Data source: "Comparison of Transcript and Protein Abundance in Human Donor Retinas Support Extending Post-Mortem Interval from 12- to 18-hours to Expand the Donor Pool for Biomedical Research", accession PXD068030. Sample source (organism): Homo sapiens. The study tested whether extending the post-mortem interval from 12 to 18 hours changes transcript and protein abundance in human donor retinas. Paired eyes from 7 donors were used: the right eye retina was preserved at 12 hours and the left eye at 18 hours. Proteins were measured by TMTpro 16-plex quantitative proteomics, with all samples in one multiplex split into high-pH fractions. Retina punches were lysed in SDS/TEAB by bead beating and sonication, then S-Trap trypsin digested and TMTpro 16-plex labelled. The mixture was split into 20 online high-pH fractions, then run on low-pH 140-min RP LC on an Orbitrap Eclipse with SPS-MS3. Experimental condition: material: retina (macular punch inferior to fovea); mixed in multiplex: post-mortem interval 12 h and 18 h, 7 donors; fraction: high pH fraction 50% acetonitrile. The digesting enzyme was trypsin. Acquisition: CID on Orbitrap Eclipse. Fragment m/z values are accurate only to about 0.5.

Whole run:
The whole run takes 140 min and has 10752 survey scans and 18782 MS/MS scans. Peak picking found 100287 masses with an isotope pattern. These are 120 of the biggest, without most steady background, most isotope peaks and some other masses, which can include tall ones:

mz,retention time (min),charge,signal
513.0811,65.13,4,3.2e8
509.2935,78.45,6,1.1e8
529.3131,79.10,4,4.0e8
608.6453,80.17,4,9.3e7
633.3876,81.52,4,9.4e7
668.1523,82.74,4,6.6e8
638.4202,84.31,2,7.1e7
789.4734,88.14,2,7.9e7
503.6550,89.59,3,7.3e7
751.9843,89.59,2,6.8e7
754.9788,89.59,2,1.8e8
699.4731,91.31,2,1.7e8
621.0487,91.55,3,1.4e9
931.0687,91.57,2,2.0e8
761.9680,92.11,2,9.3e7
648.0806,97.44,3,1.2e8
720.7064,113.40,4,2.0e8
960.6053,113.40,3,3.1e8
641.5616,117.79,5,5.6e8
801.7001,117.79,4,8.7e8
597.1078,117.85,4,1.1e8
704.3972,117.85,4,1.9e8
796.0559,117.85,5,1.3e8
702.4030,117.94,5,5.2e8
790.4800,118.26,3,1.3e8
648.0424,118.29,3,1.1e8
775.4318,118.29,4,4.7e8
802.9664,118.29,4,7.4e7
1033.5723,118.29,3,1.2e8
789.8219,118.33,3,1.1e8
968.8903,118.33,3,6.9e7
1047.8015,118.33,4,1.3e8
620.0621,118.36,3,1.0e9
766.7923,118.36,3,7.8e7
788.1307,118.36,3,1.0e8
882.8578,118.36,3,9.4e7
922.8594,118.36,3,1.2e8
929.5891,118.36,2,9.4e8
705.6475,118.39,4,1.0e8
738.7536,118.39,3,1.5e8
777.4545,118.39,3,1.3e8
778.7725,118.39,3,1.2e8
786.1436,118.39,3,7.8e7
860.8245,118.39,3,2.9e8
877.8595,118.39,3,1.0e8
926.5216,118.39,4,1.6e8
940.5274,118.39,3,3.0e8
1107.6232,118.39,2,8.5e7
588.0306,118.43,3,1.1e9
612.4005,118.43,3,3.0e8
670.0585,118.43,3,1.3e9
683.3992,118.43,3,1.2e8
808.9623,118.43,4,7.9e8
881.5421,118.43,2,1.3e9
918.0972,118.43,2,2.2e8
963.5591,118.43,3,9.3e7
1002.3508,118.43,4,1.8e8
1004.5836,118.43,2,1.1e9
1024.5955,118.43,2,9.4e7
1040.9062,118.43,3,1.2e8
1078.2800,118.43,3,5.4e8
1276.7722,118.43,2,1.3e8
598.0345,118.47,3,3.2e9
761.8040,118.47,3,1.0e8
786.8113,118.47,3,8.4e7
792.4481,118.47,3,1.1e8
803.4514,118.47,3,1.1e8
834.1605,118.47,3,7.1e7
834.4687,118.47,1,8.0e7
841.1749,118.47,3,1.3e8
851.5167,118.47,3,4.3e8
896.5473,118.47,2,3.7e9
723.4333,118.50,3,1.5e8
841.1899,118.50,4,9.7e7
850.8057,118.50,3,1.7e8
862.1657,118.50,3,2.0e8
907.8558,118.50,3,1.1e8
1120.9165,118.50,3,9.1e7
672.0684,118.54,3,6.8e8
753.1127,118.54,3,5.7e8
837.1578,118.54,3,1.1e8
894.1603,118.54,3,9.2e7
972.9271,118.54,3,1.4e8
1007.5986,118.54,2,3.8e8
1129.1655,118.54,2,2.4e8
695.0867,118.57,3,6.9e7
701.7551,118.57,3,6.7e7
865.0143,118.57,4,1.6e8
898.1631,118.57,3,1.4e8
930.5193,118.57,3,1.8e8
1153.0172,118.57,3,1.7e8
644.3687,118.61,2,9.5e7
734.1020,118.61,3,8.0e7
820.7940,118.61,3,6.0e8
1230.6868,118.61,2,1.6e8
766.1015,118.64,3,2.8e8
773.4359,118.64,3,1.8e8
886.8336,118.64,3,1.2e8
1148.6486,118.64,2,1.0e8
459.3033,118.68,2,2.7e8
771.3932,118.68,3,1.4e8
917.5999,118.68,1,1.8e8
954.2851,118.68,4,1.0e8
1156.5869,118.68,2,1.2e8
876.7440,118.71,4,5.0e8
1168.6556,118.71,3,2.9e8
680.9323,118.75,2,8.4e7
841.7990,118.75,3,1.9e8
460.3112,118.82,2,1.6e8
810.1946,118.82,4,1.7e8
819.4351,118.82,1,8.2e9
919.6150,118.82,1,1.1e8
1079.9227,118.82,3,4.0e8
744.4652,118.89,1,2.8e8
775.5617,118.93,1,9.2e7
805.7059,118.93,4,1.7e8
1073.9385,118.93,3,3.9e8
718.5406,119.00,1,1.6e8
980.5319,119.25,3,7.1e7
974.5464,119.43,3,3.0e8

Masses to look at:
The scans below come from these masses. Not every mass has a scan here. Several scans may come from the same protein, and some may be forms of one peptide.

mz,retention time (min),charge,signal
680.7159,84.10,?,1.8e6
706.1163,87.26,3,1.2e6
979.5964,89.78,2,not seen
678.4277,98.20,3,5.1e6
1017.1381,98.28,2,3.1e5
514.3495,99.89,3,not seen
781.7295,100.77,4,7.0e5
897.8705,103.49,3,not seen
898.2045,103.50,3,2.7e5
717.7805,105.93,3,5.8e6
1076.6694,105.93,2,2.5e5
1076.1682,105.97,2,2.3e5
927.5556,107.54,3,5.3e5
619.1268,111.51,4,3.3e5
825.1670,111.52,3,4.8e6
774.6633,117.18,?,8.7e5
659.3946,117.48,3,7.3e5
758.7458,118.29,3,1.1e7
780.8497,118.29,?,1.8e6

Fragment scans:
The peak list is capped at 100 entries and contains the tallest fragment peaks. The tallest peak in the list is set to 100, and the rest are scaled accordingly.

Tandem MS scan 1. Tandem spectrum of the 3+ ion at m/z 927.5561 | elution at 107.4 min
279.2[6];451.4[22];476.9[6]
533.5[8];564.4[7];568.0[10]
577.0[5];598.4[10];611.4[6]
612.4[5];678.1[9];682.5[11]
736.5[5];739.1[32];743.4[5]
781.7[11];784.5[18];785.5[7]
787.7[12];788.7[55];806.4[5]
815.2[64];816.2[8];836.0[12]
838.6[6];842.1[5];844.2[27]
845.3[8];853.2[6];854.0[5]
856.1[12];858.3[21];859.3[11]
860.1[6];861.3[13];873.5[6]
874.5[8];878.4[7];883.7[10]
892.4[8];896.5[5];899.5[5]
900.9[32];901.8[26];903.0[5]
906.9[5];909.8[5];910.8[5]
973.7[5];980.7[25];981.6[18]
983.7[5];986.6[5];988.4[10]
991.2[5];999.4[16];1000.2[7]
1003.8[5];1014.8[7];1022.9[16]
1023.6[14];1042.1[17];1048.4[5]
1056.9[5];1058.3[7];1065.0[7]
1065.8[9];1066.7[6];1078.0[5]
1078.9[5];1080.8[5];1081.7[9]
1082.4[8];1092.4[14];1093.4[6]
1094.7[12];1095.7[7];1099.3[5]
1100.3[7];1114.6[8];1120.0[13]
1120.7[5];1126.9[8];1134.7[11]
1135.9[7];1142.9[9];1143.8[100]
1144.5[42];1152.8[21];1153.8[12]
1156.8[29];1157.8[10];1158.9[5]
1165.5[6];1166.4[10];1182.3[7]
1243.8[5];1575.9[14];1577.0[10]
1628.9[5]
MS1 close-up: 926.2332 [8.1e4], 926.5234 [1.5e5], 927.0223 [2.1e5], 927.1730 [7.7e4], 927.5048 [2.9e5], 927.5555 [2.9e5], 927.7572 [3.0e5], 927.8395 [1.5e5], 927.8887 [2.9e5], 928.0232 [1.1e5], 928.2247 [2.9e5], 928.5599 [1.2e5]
Best candidate: (+304.21)-VAHILNISPPLNLNPVWFK(+304.21) (high)
From: Hydroxysteroid dehydrogenase-like protein 2 (HSDL2, Q6YN16)
Explained peaks:
451.4  y(1)
476.9  b(6)²⁺
533.5  b(7)²⁺
577.0  b(8)²⁺
598.4  y(2)
784.5  y(3)
785.5  y(3) M+1
787.7  b(12)²⁺
815.2  y(11)²⁺
838.6  b(5)
844.2  b(13)²⁺
883.7  y(4)
900.9  b(14)²⁺
980.7  y(5)
981.6  y(5) M+1
999.4  b(16)²⁺
1065.8  b(7)
1066.7  b(7) M+1
1092.4  b(17)²⁺
1094.7  y(6)
1095.7  y(6) M+1
1134.7  b(8)-H2O
1152.8  b(8)
1156.8  b(18)-H2O²⁺
1628.9  y(11)

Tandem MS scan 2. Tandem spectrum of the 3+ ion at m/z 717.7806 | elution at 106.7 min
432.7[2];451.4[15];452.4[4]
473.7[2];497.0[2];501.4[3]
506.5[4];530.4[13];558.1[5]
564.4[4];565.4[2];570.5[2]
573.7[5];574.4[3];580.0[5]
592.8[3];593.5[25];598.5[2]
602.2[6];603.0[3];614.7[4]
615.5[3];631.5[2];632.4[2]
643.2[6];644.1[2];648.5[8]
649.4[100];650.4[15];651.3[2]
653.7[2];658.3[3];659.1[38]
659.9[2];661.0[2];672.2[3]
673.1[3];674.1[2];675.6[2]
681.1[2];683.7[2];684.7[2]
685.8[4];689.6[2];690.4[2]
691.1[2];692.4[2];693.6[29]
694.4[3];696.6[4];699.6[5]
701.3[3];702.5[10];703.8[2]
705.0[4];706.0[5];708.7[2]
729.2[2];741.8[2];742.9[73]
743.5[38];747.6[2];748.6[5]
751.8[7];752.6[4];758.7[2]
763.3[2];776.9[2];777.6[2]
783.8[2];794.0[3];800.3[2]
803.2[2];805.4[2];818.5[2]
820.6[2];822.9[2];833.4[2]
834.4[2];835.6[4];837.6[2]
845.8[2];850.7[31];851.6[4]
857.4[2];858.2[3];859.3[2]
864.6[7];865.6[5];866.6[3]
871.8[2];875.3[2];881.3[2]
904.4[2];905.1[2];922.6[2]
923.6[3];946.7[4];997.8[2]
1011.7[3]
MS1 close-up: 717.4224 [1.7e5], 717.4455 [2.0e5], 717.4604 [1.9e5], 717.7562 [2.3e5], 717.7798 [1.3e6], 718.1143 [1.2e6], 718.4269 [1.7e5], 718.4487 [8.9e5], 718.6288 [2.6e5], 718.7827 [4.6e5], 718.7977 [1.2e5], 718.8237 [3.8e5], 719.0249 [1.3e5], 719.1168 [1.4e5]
Best candidate: (+304.21)-STLLNILSGLSVPTK(+304.21) (fairly high)
From: ABC-type organic anion transporter ABCA8 (ABCA8, O94911)
Explained peaks:
451.4  y(1)
452.4  y(1) M+1
530.4  b(7)²⁺
593.5  b(9)-H2O²⁺
649.4  y(3)
650.4  y(3) M+1
659.1  b(10)²⁺
693.6  b(11)-H2O²⁺
702.5  b(11)²⁺
742.9  b(12)-H2O²⁺
748.6  y(4)
835.6  y(5)
850.7  b(14)²⁺
946.7  b(6)

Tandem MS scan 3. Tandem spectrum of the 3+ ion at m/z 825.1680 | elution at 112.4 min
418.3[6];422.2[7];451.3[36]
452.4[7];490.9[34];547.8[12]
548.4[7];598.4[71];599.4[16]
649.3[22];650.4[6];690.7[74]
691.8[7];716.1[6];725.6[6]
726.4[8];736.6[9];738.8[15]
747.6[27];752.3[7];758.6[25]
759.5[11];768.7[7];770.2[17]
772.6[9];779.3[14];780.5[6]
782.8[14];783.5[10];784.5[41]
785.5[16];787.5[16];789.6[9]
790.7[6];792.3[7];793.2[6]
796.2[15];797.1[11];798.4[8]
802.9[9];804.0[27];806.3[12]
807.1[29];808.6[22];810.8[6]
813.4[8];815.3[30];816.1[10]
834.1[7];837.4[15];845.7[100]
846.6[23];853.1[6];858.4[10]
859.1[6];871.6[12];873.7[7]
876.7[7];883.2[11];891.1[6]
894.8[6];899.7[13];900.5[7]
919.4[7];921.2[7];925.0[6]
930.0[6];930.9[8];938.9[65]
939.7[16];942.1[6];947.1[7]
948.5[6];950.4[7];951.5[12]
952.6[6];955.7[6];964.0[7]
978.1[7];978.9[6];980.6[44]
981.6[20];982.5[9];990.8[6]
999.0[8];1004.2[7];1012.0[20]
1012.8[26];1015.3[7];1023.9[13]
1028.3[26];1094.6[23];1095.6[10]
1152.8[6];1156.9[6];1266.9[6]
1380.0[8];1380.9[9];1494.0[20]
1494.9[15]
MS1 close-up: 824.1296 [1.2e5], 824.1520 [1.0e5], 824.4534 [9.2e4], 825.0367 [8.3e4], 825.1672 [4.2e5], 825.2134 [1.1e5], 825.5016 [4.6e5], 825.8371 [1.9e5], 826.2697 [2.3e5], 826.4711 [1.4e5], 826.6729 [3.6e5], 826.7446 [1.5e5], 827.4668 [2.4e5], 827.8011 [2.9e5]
Relative to scan 1, this peptide measures about 307.16 Da lighter. Shared peaks include that scan's y(1), y(2), y(3), y(5), y(6) and y(11)²⁺. Shifted by that mass, divided by the ion's charge: that scan's b(7) to 758.6 (b(4) here), b(13)²⁺ to 690.7 (b(10)²⁺ here), b(14)²⁺ to 747.6 (b(11)²⁺ here), b(16)²⁺ to 845.7 (b(13)²⁺ here), b(17)²⁺ to 938.9 (b(14)²⁺ here).
Best candidate: (+304.21)-ILNISPPLNLNPVWFK(+304.21) (high)
From: Hydroxysteroid dehydrogenase-like protein 2 (HSDL2, Q6YN16)
Explained peaks:
418.3  b(1)
451.3  y(1)
452.4  y(1) M+1
490.9  y(5)²⁺
598.4  y(2)
599.4  y(2) M+1
690.7  b(10)²⁺
747.6  b(11)²⁺
758.6  b(4)
759.5  b(4) M+1
784.5  y(3)
785.5  y(3) M+1
796.2  b(12)²⁺
815.3  y(11)²⁺
845.7  b(13)²⁺
938.9  b(14)²⁺
980.6  y(5)
981.6  y(5) M+1
1012.0  b(15)²⁺
1094.6  y(6)
1095.6  y(6) M+1
1152.8  b(8)
1266.9  b(9)
1380.0  b(10)
1494.0  b(11)
1494.9  b(11) M+1

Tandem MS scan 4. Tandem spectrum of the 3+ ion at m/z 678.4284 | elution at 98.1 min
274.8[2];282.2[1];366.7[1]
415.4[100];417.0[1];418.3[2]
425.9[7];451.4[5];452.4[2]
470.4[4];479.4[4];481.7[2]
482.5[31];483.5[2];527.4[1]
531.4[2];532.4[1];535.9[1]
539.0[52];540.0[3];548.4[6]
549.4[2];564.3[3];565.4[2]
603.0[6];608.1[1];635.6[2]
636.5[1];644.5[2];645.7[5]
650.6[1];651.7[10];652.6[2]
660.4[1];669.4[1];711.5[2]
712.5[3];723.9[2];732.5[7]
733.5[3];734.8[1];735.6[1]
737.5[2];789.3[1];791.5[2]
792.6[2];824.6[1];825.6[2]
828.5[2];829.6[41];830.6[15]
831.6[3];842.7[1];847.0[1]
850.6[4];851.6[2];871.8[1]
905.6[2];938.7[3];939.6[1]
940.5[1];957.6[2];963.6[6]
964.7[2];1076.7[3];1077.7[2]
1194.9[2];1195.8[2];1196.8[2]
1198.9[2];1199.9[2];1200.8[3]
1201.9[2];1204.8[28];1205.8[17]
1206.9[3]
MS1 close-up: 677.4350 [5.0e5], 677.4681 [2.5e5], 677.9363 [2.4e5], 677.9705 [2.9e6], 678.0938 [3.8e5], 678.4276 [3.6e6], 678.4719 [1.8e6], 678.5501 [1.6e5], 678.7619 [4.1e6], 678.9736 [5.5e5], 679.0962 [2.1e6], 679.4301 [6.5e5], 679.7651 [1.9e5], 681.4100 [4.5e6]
Best candidate: (+304.21)-ALTFLLLQPPSPK(+304.21) (high)
From: WD repeat-containing protein 7 (WDR7, Q9Y4E6)
Explained peaks:
415.4  y(5)²⁺
451.4  y(1)
452.4  y(1) M+1
470.4  y(6)-H2O²⁺
479.4  y(6)²⁺
482.5  b(6)²⁺
539.0  b(7)²⁺
548.4  y(2)
549.4  y(2) M+1
603.0  b(8)²⁺
651.7  b(9)²⁺
732.5  y(4)
733.5  y(4) M+1
829.6  y(5)
830.6  y(5) M+1
850.6  b(5)
851.6  b(5) M+1
963.6  b(6)
964.7  b(6) M+1
1076.7  b(7)
1077.7  b(7) M+1
1204.8  b(8)
1205.8  b(8) M+1

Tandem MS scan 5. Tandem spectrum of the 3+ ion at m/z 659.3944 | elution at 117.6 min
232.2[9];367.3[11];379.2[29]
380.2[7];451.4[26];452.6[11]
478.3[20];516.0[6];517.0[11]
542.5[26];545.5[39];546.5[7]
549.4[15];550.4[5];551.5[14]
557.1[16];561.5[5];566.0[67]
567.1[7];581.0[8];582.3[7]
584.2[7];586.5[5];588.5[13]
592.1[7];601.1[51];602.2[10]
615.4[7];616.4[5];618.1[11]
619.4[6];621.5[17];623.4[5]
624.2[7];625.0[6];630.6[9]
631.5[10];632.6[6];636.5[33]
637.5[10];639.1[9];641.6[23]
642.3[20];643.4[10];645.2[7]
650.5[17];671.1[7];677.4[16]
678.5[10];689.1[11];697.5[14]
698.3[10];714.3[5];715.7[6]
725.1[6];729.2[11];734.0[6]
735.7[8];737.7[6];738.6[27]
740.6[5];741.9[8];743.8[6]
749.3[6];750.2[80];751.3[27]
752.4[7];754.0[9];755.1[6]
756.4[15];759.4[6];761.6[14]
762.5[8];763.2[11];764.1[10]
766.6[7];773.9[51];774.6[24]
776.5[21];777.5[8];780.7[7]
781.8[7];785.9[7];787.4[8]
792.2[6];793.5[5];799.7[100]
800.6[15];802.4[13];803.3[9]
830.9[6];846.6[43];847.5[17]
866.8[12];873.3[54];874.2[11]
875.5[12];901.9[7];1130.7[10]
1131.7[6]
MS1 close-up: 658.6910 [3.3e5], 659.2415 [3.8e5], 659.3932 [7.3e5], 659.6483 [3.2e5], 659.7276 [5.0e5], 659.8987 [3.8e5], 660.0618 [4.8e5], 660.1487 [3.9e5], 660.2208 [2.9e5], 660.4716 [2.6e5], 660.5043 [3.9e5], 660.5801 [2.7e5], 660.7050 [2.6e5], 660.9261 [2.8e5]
Best candidate: (+304.21)-AFIPLPSAVVQAVFGR (high)
From: Epimerase family protein SDR39U1 (SDR39U1, Q9NRG7)
Explained peaks:
232.2  y(2)
379.2  y(3)
380.2  y(3) M+1
478.3  y(4)
542.5  b(8)-H2O²⁺
549.4  y(5)
550.4  y(5) M+1
551.5  b(8)²⁺
566.0  y(11)²⁺
601.1  b(9)²⁺
636.5  b(3)
637.5  b(3) M+1
641.6  b(10)-H2O²⁺
650.5  b(10)²⁺
671.1  y(13)²⁺
677.4  y(6)
750.2  b(12)²⁺
776.5  y(7)
777.5  y(7) M+1
799.7  b(13)²⁺
846.6  b(5)
847.5  b(5) M+1
873.3  b(14)²⁺
875.5  y(8)
1130.7  y(11)
1131.7  y(11) M+1

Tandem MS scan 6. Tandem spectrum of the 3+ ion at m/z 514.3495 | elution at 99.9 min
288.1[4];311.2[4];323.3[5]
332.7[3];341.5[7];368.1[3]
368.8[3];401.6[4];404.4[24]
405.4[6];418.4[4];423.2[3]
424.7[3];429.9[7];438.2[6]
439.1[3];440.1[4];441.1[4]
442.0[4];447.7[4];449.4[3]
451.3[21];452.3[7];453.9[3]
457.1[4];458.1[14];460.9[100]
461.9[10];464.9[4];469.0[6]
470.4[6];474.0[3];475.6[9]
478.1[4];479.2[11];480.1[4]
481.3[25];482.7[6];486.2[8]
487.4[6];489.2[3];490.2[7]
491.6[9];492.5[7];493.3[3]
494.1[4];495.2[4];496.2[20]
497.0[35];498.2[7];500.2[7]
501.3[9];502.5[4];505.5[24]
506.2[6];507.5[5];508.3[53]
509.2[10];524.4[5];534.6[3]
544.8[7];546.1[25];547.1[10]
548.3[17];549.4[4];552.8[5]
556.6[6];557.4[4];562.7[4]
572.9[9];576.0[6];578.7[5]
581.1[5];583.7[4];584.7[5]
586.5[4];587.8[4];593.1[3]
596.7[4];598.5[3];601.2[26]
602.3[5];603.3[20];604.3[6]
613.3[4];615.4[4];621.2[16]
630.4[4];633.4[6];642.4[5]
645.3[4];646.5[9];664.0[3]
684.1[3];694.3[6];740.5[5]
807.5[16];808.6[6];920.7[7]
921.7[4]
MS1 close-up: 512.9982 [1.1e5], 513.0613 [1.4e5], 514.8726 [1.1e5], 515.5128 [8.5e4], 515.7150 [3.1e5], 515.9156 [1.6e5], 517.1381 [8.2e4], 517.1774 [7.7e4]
Best candidate: (+304.21)-YIILLLGK(+304.21) (high)
From: von Willebrand factor (VWF, P04275)
Explained peaks:
404.4  b(4)²⁺
451.3  y(1)
452.3  y(1) M+1
460.9  b(5)²⁺
481.3  y(6)²⁺
508.3  y(2)
509.2  y(2) M+1
546.1  b(7)²⁺
621.2  y(3)
807.5  b(4)
808.6  b(4) M+1
920.7  b(5)
921.7  b(5) M+1

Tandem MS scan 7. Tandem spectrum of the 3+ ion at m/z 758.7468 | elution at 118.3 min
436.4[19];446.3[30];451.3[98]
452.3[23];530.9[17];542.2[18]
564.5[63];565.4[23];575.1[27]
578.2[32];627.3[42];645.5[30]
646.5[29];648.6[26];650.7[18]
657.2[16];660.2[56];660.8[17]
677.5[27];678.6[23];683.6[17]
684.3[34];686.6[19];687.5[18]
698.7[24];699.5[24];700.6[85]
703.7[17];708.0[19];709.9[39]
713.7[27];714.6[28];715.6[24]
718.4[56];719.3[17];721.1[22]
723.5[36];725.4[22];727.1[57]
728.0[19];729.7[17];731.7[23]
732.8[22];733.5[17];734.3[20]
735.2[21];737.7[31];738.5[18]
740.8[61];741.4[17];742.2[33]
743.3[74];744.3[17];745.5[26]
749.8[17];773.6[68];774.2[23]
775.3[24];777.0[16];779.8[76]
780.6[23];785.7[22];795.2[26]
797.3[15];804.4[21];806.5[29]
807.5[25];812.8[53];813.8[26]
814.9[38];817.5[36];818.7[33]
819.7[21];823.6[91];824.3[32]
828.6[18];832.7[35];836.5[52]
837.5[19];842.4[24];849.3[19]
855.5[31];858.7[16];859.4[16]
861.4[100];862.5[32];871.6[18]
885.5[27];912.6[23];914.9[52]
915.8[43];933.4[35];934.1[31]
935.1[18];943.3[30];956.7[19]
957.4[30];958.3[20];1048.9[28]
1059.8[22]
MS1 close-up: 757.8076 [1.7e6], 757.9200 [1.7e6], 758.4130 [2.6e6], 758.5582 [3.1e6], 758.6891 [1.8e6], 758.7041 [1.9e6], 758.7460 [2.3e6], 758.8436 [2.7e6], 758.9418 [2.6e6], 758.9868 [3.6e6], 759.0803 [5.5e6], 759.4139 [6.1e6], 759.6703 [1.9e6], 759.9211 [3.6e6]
Best candidate: (+304.21)-VLQLLLEAFHC(+57.02)AEPSSR (fairly high)
From: Nucleolar protein 9 (NOP9, Q86U38)
Explained peaks:
446.3  y(4)
645.5  b(3)
735.2  b(10)²⁺
814.9  b(11)²⁺
871.6  b(5)
914.9  b(13)²⁺
943.3  y(8)

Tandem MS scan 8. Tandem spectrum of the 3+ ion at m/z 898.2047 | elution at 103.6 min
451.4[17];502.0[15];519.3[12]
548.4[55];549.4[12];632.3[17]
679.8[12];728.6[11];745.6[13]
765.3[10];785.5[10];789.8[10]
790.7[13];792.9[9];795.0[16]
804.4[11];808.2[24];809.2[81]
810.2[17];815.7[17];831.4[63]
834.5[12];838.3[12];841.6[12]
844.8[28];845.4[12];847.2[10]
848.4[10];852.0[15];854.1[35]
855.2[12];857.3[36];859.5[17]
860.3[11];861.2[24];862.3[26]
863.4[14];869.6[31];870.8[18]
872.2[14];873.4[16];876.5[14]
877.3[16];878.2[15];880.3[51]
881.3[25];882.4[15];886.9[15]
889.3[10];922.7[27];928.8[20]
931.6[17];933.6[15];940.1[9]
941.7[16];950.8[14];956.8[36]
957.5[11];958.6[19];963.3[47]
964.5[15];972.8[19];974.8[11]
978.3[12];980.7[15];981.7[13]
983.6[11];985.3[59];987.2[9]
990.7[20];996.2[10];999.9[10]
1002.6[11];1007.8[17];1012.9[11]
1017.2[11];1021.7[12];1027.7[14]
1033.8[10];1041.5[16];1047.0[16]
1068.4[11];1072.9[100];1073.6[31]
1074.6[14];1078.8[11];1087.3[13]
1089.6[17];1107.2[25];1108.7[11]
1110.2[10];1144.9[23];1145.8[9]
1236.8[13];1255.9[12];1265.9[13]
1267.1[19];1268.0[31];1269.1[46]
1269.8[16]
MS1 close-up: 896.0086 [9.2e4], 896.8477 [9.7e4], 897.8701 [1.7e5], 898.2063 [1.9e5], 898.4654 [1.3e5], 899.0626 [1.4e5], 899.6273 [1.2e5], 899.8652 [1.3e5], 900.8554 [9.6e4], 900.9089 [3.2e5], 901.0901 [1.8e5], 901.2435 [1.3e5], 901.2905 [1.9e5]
Best candidate: (+304.21)-VDIIADAAYSIFQK(+304.21)PK(+304.21) picked at isotope +1 (high)
From: Hydroxysteroid dehydrogenase-like protein 2 (HSDL2, Q6YN16)
Explained peaks:
451.4  y(1)
519.3  b(2)
548.4  y(2)
549.4  y(2) M+1
632.3  b(3)
745.6  b(4)
931.6  b(6)
980.7  y(3)
1002.6  b(7)
1072.9  b(14)²⁺
1073.6  b(8)
1074.6  b(8) M+1
1087.3  y(14)²⁺
1108.7  y(4)
1144.9  y(15)²⁺
1236.8  b(9)
1255.9  y(5)

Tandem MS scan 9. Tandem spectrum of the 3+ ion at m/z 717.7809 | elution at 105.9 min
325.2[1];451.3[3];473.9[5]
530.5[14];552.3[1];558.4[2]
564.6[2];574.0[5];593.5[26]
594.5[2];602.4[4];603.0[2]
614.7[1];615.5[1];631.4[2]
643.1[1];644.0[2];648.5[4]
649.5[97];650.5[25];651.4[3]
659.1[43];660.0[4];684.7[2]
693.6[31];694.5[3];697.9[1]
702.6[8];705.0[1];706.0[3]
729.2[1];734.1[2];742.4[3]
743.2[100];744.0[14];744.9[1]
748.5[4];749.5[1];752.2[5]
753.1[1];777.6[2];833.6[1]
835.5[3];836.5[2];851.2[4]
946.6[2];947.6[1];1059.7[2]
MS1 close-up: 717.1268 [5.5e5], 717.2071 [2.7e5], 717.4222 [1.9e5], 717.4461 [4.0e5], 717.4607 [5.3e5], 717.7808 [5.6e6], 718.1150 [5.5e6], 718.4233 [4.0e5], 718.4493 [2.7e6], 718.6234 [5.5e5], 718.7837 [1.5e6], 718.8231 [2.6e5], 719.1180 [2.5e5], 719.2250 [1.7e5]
The same precursor as scan 2. Shared peaks include scan 2's b(7)²⁺, b(10)²⁺, b(11)²⁺, b(14)²⁺, y(1), y(3), y(4) and y(5).
Best candidate: (+304.21)-STLLNILSGLSVPTK(+304.21) (high)
From: ABC-type organic anion transporter ABCA8 (ABCA8, O94911)
Explained peaks:
451.3  y(1)
530.5  b(7)²⁺
574.0  b(8)²⁺
593.5  b(9)-H2O²⁺
602.4  b(9)²⁺
631.4  y(3)-H2O
649.5  y(3)
650.5  y(3) M+1
659.1  b(10)²⁺
693.6  b(11)-H2O²⁺
702.6  b(11)²⁺
743.2  b(12)-H2O²⁺
748.5  y(4)
749.5  y(4) M+1
752.2  b(12)²⁺
835.5  y(5)
836.5  y(5) M+1
851.2  b(14)²⁺
946.6  b(6)
947.6  b(6) M+1

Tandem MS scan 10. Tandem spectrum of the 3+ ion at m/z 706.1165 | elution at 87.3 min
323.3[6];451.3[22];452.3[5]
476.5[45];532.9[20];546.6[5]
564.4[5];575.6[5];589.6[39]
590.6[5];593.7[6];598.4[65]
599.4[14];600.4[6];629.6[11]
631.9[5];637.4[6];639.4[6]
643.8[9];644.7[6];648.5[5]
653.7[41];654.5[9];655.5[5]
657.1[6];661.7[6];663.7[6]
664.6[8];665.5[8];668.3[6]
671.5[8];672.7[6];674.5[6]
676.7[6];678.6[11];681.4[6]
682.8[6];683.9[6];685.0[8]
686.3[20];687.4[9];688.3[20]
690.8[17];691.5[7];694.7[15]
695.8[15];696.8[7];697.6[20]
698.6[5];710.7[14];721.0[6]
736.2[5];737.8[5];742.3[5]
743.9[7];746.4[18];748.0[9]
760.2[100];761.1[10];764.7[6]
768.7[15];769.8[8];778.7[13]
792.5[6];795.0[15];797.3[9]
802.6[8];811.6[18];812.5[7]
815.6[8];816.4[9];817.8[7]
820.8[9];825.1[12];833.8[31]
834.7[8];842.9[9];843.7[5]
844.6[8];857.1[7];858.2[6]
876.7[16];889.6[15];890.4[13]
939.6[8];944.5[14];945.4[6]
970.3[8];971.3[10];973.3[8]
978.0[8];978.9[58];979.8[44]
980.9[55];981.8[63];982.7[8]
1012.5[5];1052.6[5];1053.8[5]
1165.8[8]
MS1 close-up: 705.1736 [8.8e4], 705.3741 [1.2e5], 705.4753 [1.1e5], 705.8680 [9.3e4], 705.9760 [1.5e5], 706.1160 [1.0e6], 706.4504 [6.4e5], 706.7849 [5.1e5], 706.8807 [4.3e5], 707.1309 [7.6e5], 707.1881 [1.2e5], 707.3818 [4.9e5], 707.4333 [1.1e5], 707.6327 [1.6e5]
Best candidate: (+304.21)-VK(+304.21)DILQNVFK(+304.21) (high)
From: ATP-dependent DNA helicase Q1 (RECQL, P46063)
Explained peaks:
451.3  y(1)
452.3  y(1) M+1
476.5  b(3)²⁺
532.9  b(4)²⁺
589.6  b(5)²⁺
598.4  y(2)
599.4  y(2) M+1
653.7  b(6)²⁺
697.6  y(3)
698.6  y(3) M+1
710.7  b(7)²⁺
760.2  b(8)²⁺
811.6  y(4)
812.5  y(4) M+1
833.8  b(9)²⁺
857.1  y(9)²⁺
939.6  y(5)
1052.6  y(6)
1165.8  y(7)

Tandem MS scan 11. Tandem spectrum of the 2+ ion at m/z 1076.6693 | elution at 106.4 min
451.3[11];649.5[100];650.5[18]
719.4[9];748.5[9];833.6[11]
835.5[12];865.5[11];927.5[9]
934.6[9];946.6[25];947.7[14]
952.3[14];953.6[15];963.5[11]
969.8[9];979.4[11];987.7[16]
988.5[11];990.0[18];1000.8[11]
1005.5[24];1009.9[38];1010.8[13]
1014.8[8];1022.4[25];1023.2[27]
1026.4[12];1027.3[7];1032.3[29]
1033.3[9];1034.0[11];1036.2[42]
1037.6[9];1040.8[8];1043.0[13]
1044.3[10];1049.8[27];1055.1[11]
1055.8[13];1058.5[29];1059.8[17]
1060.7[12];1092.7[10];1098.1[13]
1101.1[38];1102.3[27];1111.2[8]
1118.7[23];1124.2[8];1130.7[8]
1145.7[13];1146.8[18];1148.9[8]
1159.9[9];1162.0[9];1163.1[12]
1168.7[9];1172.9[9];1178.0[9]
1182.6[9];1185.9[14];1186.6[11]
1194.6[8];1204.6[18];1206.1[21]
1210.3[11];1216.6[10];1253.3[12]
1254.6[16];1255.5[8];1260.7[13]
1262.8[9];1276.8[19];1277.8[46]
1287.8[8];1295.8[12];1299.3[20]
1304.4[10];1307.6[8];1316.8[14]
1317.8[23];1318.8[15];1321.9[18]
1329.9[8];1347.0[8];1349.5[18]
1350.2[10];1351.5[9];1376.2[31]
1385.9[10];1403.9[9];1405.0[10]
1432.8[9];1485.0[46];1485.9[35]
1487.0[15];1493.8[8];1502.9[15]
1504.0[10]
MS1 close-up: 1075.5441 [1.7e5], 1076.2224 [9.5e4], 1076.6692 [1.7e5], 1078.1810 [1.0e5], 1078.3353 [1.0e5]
Best candidate: (+304.21)-STLLNILSGLSVPTK(+304.21) picked at isotope +1 (high)
From: ABC-type organic anion transporter ABCA8 (ABCA8, O94911)
Explained peaks:
451.3  y(1)
649.5  y(3)
650.5  y(3) M+1
719.4  b(4)
748.5  y(4)
833.6  b(5)
835.5  y(5)
946.6  b(6)
947.7  b(6) M+1
1005.5  y(7)
1092.7  y(8)
1146.8  b(8)
1316.8  b(10)
1385.9  b(11)-H2O
1403.9  b(11)
1405.0  b(11) M+1
1432.8  y(11)
1485.0  b(12)-H2O
1485.9  b(12)-H2O M+1
1502.9  b(12)
1504.0  b(12) M+1

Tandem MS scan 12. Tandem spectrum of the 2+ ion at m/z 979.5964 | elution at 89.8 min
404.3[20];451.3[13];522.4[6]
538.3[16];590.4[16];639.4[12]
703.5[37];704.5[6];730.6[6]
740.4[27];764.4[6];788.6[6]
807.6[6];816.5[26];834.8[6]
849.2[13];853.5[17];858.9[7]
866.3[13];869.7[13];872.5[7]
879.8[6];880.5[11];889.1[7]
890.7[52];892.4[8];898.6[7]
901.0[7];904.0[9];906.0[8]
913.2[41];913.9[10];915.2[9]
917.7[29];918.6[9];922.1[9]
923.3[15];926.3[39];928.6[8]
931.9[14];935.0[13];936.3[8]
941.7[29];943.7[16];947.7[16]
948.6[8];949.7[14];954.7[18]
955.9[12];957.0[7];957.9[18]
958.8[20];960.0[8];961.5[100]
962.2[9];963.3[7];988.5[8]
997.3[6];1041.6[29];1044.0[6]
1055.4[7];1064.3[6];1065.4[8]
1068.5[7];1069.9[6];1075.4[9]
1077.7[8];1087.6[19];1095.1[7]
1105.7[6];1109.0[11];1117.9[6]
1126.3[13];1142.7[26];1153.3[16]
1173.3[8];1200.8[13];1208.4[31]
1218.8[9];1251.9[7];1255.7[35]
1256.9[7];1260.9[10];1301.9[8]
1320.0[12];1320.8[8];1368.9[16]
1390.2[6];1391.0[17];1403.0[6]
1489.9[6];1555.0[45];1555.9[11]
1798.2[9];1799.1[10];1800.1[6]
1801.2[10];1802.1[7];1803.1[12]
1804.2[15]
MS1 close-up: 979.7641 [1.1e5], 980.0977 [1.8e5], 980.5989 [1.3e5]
Best candidate: (+304.21)-VWILTSTLTTSK(+304.21) (high)
From: C-Jun-amino-terminal kinase-interacting protein 3 (MAPK8IP3, Q9UPT6)
Explained peaks:
404.3  b(1)
451.3  y(1)
538.3  y(2)
590.4  b(2)
639.4  y(3)
703.5  b(3)
704.5  b(3) M+1
740.4  y(4)
788.6  a(4)
816.5  b(4)
853.5  y(5)
917.7  b(5)
918.6  b(5) M+1
954.7  y(6)
955.9  y(6) M+1
1041.6  y(7)
1077.7  a(7)
1087.6  b(7)-H2O
1105.7  b(7)
1142.7  y(8)
1200.8  b(8)-H2O
1218.8  b(8)
1255.7  y(9)
1256.9  y(9) M+1
1301.9  b(9)-H2O
1368.9  y(10)
1403.0  b(10)-H2O
1489.9  b(11)-H2O
1555.0  y(11)
1555.9  y(11) M+1

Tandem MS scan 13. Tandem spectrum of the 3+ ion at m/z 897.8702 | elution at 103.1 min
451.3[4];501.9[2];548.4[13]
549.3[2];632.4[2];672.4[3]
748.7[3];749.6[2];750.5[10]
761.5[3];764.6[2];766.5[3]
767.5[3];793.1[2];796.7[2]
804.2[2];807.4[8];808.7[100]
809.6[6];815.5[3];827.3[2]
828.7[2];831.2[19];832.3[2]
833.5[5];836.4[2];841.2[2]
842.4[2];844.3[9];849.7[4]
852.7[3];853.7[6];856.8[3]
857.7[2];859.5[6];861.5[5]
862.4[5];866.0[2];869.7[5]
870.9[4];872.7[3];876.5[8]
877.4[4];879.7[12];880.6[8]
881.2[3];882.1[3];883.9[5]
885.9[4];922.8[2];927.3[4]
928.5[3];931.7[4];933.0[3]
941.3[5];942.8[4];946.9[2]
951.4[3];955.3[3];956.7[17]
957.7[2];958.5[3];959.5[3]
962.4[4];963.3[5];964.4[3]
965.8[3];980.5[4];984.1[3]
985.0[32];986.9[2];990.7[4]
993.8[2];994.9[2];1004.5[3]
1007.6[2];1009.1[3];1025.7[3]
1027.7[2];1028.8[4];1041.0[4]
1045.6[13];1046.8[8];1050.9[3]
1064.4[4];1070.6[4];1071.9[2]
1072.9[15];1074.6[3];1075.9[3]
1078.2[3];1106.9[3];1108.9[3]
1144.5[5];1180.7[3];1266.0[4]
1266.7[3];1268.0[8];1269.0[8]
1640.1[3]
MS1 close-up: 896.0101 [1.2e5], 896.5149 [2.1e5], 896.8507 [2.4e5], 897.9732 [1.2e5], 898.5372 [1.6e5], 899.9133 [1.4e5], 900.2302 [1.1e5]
Best candidate: (+304.21)-VDIIADAAYSIFQK(+304.21)PK(+304.21) (high)
From: Hydroxysteroid dehydrogenase-like protein 2 (HSDL2, Q6YN16)
Explained peaks:
451.3  y(1)
548.4  y(2)
549.3  y(2) M+1
632.4  b(3)
931.7  b(6)
1045.6  a(8)
1072.9  b(14)²⁺
1108.9  y(4)

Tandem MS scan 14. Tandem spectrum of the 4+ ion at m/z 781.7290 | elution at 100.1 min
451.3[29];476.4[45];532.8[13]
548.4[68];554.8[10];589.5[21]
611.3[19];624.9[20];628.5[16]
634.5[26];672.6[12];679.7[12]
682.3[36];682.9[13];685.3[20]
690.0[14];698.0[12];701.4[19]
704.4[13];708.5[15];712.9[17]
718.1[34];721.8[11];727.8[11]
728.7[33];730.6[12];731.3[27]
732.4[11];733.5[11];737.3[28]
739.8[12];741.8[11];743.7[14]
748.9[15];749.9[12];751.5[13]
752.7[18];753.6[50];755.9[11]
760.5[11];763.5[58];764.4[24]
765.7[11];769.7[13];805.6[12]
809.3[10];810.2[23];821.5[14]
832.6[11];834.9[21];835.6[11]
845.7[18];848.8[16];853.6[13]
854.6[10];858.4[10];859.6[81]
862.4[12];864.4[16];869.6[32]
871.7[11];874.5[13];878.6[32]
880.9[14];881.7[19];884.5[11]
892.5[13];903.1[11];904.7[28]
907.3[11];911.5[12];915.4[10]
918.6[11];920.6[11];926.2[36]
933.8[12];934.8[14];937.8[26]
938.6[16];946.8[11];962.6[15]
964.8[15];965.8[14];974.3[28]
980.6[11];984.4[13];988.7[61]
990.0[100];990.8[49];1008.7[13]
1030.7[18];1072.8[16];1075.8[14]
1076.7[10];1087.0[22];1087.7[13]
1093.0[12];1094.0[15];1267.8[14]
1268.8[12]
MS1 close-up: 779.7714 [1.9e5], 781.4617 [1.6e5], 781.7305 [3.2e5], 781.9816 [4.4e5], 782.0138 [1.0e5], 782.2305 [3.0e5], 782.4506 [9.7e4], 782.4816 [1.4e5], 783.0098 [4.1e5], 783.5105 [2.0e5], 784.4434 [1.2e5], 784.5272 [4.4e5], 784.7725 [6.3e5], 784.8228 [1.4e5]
Best candidate: (+304.21)-K(+304.21)VDIIADAAYSIFQK(+304.21)PK(+304.21) (high)
From: Hydroxysteroid dehydrogenase-like protein 2 (HSDL2, Q6YN16)
Explained peaks:
451.3  y(1)
476.4  b(3)²⁺
548.4  y(2)
589.5  b(5)²⁺
682.3  b(7)²⁺
718.1  b(8)²⁺
728.7  y(7)²⁺
753.6  b(9)²⁺
763.5  y(15)³⁺
810.2  y(8)²⁺
845.7  y(9)²⁺
859.6  b(15)³⁺
869.6  b(11)-H2O²⁺
878.6  b(11)²⁺
926.2  b(12)-H2O²⁺
974.3  y(12)²⁺
980.6  y(3)
1008.7  b(13)²⁺
1030.7  y(13)²⁺
1072.8  b(14)²⁺

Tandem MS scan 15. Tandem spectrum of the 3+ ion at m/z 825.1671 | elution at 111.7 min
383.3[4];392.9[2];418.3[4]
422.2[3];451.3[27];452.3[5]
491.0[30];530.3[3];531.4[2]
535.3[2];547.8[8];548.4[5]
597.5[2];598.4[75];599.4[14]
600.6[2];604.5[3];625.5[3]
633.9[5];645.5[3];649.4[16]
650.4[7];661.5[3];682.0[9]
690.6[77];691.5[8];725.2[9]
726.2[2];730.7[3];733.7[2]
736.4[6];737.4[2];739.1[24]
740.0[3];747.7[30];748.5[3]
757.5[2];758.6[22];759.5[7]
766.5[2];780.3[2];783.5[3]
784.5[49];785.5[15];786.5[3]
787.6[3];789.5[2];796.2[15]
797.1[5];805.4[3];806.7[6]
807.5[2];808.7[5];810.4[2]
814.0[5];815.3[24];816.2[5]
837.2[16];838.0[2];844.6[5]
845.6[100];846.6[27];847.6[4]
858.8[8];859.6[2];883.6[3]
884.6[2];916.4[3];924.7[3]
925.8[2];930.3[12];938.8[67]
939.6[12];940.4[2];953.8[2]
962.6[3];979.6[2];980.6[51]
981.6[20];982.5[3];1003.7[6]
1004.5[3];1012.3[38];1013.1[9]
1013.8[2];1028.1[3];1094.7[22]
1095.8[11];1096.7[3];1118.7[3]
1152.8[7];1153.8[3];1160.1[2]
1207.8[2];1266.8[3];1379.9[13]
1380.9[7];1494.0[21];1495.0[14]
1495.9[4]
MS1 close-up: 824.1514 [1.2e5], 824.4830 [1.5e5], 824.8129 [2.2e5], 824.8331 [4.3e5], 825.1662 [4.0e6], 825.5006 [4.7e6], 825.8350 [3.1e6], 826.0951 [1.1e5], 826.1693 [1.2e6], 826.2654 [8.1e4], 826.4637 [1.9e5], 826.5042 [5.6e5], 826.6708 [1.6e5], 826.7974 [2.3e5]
Same precursor as scan 3. Shared peaks include that scan's b(15)²⁺, y(1), y(2), y(3), y(5), y(5)²⁺, y(6) and y(11)²⁺.
Best candidate: (+304.21)-ILNISPPLNLNPVWFK(+304.21) (high)
From: Hydroxysteroid dehydrogenase-like protein 2 (HSDL2, Q6YN16)
Explained peaks:
418.3  b(1)
451.3  y(1)
452.3  y(1) M+1
491.0  y(5)²⁺
598.4  y(2)
599.4  y(2) M+1
633.9  b(9)²⁺
645.5  b(3)
661.5  y(8)²⁺
690.6  b(10)²⁺
747.7  b(11)²⁺
758.6  b(4)
759.5  b(4) M+1
784.5  y(3)
785.5  y(3) M+1
796.2  b(12)²⁺
815.3  y(11)²⁺
845.6  b(13)²⁺ or b(5)
883.6  y(4)
884.6  y(4) M+1
924.7  b(6)-H2O
925.8  b(6)-H2O M+1
938.8  b(14)²⁺
962.6  y(5)-H2O
980.6  y(5)
981.6  y(5) M+1
1012.3  b(15)²⁺
1094.7  y(6)
1095.8  y(6) M+1
1152.8  b(8)
1153.8  b(8) M+1
1207.8  y(7)
1266.8  b(9)
1379.9  b(10)
1380.9  b(10) M+1
1494.0  b(11)
1495.0  b(11) M+1

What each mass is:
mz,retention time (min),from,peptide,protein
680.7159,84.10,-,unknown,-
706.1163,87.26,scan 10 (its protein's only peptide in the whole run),(+304.21)-VK(+304.21)DILQNVFK(+304.21),RECQL (rests on one peptide)
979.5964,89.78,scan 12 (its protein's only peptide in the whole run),(+304.21)-VWILTSTLTTSK(+304.21),MAPK8IP3 (rests on one peptide)
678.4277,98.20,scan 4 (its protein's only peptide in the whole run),(+304.21)-ALTFLLLQPPSPK(+304.21),WDR7 (rests on one peptide)
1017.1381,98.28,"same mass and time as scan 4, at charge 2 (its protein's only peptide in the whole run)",(+304.21)-ALTFLLLQPPSPK(+304.21),WDR7 (rests on one peptide)
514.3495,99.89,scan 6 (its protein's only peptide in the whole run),(+304.21)-YIILLLGK(+304.21),VWF (rests on one peptide)
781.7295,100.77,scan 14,(+304.21)-K(+304.21)VDIIADAAYSIFQK(+304.21)PK(+304.21),HSDL2
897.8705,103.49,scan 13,(+304.21)-VDIIADAAYSIFQK(+304.21)PK(+304.21),HSDL2
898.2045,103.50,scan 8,(+304.21)-VDIIADAAYSIFQK(+304.21)PK(+304.21) picked at isotope +1,HSDL2
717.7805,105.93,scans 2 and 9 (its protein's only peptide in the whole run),(+304.21)-STLLNILSGLSVPTK(+304.21),ABCA8 (rests on one peptide)
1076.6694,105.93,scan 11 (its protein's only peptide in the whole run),(+304.21)-STLLNILSGLSVPTK(+304.21) picked at isotope +1,ABCA8 (rests on one peptide)
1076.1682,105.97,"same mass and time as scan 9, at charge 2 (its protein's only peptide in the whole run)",(+304.21)-STLLNILSGLSVPTK(+304.21),ABCA8 (rests on one peptide)
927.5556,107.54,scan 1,(+304.21)-VAHILNISPPLNLNPVWFK(+304.21),HSDL2
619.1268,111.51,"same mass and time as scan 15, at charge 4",(+304.21)-ILNISPPLNLNPVWFK(+304.21),HSDL2
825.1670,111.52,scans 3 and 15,(+304.21)-ILNISPPLNLNPVWFK(+304.21),HSDL2
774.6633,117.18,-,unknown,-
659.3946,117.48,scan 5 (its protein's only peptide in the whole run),(+304.21)-AFIPLPSAVVQAVFGR,SDR39U1 (rests on one peptide)
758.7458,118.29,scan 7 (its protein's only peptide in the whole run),(+304.21)-VLQLLLEAFHC(+57.02)AEPSSR,NOP9 (rests on one peptide)
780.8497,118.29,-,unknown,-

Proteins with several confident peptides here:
- Scans 1, 3, 8, 13, 14 and 15: 4 peptides of Hydroxysteroid dehydrogenase-like protein 2 (HSDL2, Q6YN16). These scans cover residues 145-163 and 220-236 of its 418 residues.